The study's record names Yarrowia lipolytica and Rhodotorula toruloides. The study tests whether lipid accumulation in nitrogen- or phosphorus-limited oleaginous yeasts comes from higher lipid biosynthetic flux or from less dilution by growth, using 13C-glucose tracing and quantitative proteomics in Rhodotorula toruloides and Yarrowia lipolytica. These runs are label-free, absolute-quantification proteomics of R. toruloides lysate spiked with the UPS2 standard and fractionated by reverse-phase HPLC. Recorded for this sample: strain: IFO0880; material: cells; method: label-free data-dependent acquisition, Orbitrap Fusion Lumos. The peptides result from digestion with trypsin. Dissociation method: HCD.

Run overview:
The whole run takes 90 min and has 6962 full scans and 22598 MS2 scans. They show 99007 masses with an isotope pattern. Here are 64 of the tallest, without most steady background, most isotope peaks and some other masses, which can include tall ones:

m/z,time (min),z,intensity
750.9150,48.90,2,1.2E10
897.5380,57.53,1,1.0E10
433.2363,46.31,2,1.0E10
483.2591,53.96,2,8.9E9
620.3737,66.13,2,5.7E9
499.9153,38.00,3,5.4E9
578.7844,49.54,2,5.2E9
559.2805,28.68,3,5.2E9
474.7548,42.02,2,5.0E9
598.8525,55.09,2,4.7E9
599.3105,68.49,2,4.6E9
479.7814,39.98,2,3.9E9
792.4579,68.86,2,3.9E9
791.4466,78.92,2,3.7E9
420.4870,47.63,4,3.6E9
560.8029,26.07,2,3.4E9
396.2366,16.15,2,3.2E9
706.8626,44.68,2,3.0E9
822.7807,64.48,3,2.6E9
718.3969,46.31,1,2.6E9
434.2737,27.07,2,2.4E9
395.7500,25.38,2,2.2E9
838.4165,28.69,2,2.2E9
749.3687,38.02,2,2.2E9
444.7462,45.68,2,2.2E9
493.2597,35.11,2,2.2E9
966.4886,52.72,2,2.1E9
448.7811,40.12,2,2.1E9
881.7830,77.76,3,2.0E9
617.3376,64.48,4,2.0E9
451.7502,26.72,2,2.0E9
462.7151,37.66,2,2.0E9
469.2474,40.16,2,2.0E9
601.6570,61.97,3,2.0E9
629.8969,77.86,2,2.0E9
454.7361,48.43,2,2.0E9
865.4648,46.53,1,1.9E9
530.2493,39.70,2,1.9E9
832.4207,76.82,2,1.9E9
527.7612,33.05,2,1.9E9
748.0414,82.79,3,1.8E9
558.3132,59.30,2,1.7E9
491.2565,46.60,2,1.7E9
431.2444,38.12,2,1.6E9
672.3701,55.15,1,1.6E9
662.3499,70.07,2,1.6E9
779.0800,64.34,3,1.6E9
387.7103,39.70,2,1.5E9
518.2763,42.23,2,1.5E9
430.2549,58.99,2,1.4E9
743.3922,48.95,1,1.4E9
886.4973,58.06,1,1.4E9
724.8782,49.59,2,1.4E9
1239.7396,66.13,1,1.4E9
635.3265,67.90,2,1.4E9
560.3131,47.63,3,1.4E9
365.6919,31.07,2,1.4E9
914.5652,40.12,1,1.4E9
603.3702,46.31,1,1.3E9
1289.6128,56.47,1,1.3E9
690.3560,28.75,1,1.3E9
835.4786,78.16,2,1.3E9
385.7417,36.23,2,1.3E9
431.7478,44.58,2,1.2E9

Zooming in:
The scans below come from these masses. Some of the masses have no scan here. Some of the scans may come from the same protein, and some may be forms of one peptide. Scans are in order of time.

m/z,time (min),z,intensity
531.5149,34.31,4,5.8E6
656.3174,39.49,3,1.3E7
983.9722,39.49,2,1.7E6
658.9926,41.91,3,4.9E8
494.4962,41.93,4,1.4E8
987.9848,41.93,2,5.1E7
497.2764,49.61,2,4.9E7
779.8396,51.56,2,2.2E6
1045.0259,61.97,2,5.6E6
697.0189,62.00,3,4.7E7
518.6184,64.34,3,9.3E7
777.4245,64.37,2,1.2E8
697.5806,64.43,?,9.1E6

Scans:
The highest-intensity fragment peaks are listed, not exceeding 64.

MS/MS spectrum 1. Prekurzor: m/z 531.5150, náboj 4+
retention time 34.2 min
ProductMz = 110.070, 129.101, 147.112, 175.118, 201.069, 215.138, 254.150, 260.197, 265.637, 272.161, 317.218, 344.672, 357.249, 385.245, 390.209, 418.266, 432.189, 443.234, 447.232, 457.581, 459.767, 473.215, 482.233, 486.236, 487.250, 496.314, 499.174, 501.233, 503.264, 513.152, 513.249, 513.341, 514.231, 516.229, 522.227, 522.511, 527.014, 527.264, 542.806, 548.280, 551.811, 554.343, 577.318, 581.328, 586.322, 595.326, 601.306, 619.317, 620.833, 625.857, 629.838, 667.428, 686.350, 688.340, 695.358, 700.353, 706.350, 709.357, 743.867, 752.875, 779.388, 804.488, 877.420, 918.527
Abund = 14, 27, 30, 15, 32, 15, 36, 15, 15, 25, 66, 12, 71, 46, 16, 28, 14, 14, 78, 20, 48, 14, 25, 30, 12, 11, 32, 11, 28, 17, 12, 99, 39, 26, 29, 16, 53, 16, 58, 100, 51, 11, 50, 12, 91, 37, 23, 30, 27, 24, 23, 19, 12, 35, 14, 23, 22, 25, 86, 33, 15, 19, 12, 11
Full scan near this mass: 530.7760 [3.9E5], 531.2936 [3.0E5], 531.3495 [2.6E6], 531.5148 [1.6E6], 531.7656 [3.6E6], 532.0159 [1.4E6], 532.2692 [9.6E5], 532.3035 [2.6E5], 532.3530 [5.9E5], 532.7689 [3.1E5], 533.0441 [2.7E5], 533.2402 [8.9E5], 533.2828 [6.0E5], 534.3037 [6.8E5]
Peak identities: y5 548.280, b12-H2O^2 586.322, b14-H2O^2 743.867, y4 447.232, b11-H2O^2 542.806, p-H2O^4 527.014, b11^2 551.811, b9^2 459.767, b12^2 595.326, y7-H2O 688.340, b14^2 752.875, y6 619.317, b13^2 709.357, y6-H2O 601.306, b13-H2O^2 700.353, y7 706.350, b7 804.488, b6 667.428, y3 390.209, p-NH3^4 527.264, b15-H2O^2 779.388, y5-H2O^2 265.637, y1 175.118, Imm-H 110.070, y7-H2O^2 344.672, b5 554.343, b9 918.527
Possible identities:
#1 RVLGQLHGGPSSC[Nethylmaleimide]SATGTNR (near certain)

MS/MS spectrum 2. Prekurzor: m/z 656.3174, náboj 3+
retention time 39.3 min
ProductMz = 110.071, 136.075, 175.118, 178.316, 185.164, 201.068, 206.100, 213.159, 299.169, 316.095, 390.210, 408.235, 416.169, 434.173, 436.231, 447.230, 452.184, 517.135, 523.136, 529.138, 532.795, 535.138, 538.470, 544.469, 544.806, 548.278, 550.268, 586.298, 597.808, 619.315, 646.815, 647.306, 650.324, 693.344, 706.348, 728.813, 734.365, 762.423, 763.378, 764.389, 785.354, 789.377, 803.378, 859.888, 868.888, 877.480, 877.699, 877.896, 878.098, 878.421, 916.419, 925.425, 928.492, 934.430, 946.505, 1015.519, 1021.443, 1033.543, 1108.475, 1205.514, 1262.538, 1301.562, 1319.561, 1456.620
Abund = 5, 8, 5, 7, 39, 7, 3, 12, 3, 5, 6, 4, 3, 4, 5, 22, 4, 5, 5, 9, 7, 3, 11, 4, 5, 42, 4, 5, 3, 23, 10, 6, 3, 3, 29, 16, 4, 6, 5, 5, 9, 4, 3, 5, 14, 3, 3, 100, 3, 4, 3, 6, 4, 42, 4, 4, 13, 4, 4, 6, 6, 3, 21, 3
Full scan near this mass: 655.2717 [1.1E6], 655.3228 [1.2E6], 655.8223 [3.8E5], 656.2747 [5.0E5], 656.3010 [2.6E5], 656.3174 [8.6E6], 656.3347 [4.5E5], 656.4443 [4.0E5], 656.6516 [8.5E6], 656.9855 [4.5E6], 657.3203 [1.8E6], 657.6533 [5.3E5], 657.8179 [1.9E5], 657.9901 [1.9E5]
Compared with scan 1, this peptide measures about 156.10 Da lighter. Recurring here: scan 1's y1, y3, y4, y5, y6 and y7. Shifted by that mass: scan 1's b9 to 762.423 (b8 here).
Peak identities: y17^2 877.896, y18^2 934.430, y5 548.278, a2 185.164, y7 706.348, y6 619.315, y4 447.230, y13 1319.561, y14^2 728.813, y17-H2O^2 868.888, y9 1021.443, b2 213.159, y15^2 785.354, y12 1262.538, y11 1205.514, y18-H2O^2 925.425, b8 762.423, y3 390.210, y1 175.118, internal SC[Nethylmaleimide] 316.095, Imm-H 110.071, internal GQLH 436.231, b11-H2O 1015.519, b10 946.505, b10-H2O 928.492, b11 1033.543, y10 1108.475, b16^2 789.377, internal LGQ 299.169, y14 1456.620, y13-H2O 1301.562
Possible identities:
#1 VLGQLHGGPSSC[Nethylmaleimide]SATGTNR (near certain)

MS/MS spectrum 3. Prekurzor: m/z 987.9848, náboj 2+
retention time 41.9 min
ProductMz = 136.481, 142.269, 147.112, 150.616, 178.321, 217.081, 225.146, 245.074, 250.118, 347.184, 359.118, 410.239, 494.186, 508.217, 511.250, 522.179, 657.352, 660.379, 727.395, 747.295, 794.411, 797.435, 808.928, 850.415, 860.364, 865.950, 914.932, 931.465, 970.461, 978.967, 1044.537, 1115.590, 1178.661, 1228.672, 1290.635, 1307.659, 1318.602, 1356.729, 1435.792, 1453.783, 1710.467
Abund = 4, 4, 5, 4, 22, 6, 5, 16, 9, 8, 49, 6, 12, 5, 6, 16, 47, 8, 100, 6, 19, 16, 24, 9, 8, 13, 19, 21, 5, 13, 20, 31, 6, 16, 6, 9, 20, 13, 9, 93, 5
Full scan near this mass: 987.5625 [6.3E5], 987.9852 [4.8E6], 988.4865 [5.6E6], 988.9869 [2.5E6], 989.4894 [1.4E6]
Peak identities: y14^2 727.395, y14 1453.783, b3 359.118, y6 657.352, y10 1115.590, y15^2 808.928, y8 931.465, b12 1318.602, y7 794.411, b17^2 914.932, b2 245.074, b4 522.179, y11 1228.672, p-H2O^2 978.967, y16^2 865.950, y13 1356.729, a4 494.186, b16^2 850.415, internal PNVAE 511.250, internal PGAIA 410.239, a2 217.081, b7 747.295, y1 147.112
Possible identities:
#1 DQ[Deamidated]NYPGAIAIHHPNVAEK (near certain)

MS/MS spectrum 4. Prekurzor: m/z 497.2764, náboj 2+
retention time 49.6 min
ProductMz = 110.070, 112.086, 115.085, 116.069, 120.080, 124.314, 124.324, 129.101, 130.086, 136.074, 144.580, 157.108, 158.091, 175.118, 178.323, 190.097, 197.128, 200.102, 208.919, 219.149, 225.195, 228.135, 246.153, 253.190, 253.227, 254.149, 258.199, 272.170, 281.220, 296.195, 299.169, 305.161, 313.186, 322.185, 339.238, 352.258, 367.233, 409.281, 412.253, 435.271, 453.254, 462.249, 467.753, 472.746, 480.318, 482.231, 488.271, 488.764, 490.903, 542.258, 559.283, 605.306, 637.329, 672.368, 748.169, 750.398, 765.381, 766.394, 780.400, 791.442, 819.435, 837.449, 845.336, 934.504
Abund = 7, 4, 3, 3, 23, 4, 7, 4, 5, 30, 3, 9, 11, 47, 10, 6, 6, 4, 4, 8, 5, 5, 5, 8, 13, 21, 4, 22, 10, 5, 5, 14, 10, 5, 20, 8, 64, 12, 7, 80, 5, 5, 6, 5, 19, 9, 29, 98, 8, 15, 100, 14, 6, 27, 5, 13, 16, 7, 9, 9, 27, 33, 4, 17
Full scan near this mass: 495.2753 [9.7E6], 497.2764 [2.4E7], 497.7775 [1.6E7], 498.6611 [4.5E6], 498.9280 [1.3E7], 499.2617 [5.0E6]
Peak identities: b5 559.283, p-NH3^2 488.764, y3 435.271, y1 175.118, y7 837.449, p-H2O^2 488.271, b7 819.435, b6 672.368, Imm-F 120.080, b5-NH3 542.258, y2-NH3 305.161, y1-NH3 158.091, a7 791.442, y1-H2O 157.108, y5 637.329, y2 322.185, Imm-R-NH3 112.086
Possible identities:
#1 RSISDIFR (very likely)

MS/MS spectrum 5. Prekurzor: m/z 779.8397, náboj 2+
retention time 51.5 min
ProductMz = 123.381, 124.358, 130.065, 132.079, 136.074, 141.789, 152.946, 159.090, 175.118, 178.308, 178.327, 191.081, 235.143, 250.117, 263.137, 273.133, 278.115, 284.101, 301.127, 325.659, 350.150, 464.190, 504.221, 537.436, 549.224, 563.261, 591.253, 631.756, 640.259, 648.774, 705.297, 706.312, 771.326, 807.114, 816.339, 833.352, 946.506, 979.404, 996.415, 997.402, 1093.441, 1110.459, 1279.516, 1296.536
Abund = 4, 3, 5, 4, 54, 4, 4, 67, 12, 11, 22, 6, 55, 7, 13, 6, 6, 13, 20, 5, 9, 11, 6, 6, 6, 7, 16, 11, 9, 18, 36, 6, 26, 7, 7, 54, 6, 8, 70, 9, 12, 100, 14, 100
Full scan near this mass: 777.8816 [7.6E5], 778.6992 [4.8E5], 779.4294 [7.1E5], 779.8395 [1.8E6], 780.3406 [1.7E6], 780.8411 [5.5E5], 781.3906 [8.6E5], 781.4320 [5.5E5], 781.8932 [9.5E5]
Peak identities: y9 1296.536, y8 1110.459, y7 996.415, Imm-W 159.090, a2 235.143, y6 833.352, Imm-Y 136.074, y5 705.297, p-NH3^2 771.326, internal WN 301.127, y9^2 648.774, y4 591.253, y9-NH3 1279.516, b2 263.137, y1 175.118, y8-NH3 1093.441, internal YWN 464.190, y9-NH3^2 640.259, internal YW 350.150, b4 563.261, y3 504.221, internal WN-CO 273.133
Possible identities:
#1 VYWNYQNSTC[Nethylmaleimide]R (near certain)

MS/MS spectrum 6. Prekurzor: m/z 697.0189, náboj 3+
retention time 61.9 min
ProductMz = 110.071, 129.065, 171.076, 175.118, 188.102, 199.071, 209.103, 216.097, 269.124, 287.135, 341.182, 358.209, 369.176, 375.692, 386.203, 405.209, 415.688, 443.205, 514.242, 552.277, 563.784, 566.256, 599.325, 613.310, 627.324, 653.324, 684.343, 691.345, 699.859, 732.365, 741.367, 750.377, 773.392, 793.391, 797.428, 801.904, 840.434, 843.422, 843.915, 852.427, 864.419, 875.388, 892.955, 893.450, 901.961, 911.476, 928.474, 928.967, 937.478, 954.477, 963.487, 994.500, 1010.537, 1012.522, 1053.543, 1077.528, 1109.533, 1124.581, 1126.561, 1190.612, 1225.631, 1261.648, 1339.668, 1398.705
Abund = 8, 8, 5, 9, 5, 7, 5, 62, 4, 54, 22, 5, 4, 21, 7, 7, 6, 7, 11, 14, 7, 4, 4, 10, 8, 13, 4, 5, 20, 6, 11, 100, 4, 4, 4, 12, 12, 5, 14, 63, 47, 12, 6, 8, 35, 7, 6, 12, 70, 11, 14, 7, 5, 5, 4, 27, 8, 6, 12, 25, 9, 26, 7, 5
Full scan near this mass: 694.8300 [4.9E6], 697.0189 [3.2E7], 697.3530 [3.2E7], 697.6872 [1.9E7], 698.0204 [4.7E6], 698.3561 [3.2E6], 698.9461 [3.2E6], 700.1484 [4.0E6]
Peak identities: y6 750.377, y17^2 937.478, y15^2 852.427, b2 216.097, b3 287.135, y7 864.419, y16^2 901.961, y9 1077.528, y11 1261.648, y10 1190.612, y6^2 375.692, y12^2 699.859, y15-NH3^2 843.915, y8 963.487, y4 552.277, y5 653.324, y14^2 801.904, b11 1126.561, y17-NH3^2 928.967, y1 175.118, b12 1225.631, Imm-H 110.071, b17^2 893.450, b11-NH3 1109.533, b13 1339.668, b4 386.203, b11^2 563.784, y3 405.209, internal TGFH 443.205, b2-NH3 199.071, y18^2 994.500, y17-H2O^2 928.474, y16-H2O^2 892.955, y6-H2O 732.365, y12 1398.705, y15-H2O^2 843.422, b10 1012.522, a2 188.102, b7 691.345, a4 358.209, internal HA 209.103, b4-NH3 369.176, b3-H2O 269.124, y14-NH3^2 793.391, y13^2 773.392
Possible identities:
#1 TNAVTGFHALNVNPTFTER (near certain)

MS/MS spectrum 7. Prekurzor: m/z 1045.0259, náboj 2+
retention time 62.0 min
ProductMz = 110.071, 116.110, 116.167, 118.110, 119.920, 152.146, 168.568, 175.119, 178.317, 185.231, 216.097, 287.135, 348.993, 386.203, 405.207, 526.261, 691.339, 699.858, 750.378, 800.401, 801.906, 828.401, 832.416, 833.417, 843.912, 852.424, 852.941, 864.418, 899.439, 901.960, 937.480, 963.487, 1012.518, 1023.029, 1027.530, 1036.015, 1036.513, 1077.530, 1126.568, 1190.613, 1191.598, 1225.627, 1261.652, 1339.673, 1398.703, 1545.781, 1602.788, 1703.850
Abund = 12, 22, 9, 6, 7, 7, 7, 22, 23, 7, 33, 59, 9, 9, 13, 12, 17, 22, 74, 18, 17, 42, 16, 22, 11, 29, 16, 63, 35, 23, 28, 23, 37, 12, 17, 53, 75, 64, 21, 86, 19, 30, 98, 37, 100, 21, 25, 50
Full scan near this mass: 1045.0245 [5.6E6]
Same neutral mass as scan 6, at another charge and at about the same time. Shared peaks include scan 6's y10, y11, y12, y12^2, y14^2, y15^2, y16^2 and y17^2.
Peak identities: y12 1398.703, y11 1261.652, y10 1190.613, p-NH3^2 1036.513, y6 750.378, y9 1077.530, y7 864.418, b3 287.135, p-H2O^2 1036.015, y15 1703.850, b8 828.401, b10 1012.518, b13 1339.673, b9 899.439, b2 216.097, b12 1225.627, y15^2 852.424, y17^2 937.480, y14 1602.788, y16^2 901.960, y8 963.487, y1 175.119, y12^2 699.858, b11 1126.568, y13 1545.781, a8 800.401, b7 691.339, y14^2 801.906, y3 405.207, b6-H2O 526.261, Imm-H 110.071, y15-NH3^2 843.912, b4 386.203
Possible identities:
#1 TNAVTGFHALNVNPTFTER (near certain)

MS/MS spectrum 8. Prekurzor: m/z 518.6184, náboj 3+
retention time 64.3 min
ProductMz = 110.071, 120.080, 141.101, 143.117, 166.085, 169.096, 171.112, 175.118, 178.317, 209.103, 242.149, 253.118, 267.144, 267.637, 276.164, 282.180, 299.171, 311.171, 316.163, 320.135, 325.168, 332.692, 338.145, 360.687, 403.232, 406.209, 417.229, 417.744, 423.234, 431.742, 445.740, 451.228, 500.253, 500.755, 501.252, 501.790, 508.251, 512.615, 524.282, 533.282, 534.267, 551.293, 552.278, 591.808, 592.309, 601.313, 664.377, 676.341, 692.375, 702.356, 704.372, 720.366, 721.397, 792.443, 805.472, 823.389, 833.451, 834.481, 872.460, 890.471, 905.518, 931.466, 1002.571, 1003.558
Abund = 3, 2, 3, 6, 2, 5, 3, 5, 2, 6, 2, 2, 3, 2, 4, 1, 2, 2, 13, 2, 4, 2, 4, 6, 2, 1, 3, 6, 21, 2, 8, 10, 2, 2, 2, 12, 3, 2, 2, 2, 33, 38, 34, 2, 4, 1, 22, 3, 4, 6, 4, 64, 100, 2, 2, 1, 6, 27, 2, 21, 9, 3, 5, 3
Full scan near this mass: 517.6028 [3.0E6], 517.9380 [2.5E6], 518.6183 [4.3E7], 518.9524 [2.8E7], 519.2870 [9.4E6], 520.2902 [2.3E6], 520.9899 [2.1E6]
Peak identities: y6 721.397, b7 720.366, y4 551.293, b5 552.278, b5-H2O 534.267, y7 834.481, y5 664.377, y3 423.234, b9 890.471, b6-H2O^2 316.163, y9^2 501.790, b4 451.228, y8 905.518, b9^2 445.740, b7-H2O 702.356, b8 833.451, b7^2 360.687, y7^2 417.744, internal IG-CO 143.117, b2 209.103, internal PA 169.096, y9 1002.571, y1 175.118, b3 338.145, b6^2 325.168, y2 276.164, a7 692.375, y6-NH3 704.372, y4-H2O^2 267.144, internal PA-CO 141.101, internal IG 171.112, b8^2 417.229, b10 1003.558, Imm-H 110.071, Imm-F 120.080, y5^2 332.692, internal GLQ 299.171, b5-H2O^2 267.637, y4-H2O 533.282, b3-H2O 320.135, p-H2O^3 512.615, a5 524.282, b9-H2O 872.460, internal LQ 242.149, y3-NH3 406.209, internal PAI 282.180
Possible identities:
#1 HAELTPAIGLQFTR (near certain)

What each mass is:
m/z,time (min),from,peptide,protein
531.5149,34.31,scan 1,RVLGQLHGGPSSC[Nethylmaleimide]SATGTNR,"Protease 1 (P15636) of Achromobacter lyticus, a contaminant"
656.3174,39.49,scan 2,VLGQLHGGPSSC[Nethylmaleimide]SATGTNR,"Protease 1 (P15636) of Achromobacter lyticus, a contaminant"
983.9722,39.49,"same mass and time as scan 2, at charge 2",VLGQLHGGPSSC[Nethylmaleimide]SATGTNR,"Protease 1 (P15636) of Achromobacter lyticus, a contaminant"
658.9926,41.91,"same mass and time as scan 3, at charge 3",DQ[Deamidated]NYPGAIAIHHPNVAEK,"Protease 1 (P15636) of Achromobacter lyticus, a contaminant"
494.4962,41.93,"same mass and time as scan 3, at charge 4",DQ[Deamidated]NYPGAIAIHHPNVAEK,"Protease 1 (P15636) of Achromobacter lyticus, a contaminant"
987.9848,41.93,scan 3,DQ[Deamidated]NYPGAIAIHHPNVAEK,"Protease 1 (P15636) of Achromobacter lyticus, a contaminant"
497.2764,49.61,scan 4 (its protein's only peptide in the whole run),RSISDIFR,"BY PROTMAP: gi|814542916|emb|CEQ39947.1| SPOSA6832_01515, partial [Sporidiobolus salmonicolor] (A0A0K3CHE6) (rests on one peptide)"
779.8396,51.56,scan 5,VYWNYQNSTC[Nethylmaleimide]R,"Protease 1 (P15636) of Achromobacter lyticus, a contaminant"
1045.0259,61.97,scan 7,TNAVTGFHALNVNPTFTER,Putative TfdA family taurine dioxygenase (A0A0K3CV70)
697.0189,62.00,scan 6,TNAVTGFHALNVNPTFTER,Putative TfdA family taurine dioxygenase (A0A0K3CV70)
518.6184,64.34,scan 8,HAELTPAIGLQFTR,Putative TfdA family taurine dioxygenase (A0A0K3CV70)
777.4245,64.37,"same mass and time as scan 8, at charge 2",HAELTPAIGLQFTR,Putative TfdA family taurine dioxygenase (A0A0K3CV70)
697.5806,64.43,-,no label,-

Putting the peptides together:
- Scans 1, 2, 3 and 5: 4 peptides of Protease 1 (P15636, Achromobacter lyticus), a common contaminant. These scans cover residues 276-286, 343-360 and 409-428 of its 653 residues.
- Scans 6, 7 and 8: 2 peptides of Putative TfdA family taurine dioxygenase (FGENESH: predicted gene_16.78, A0A0K3CV70). These scans cover residues 75-88 and 292-310 of its 398 residues.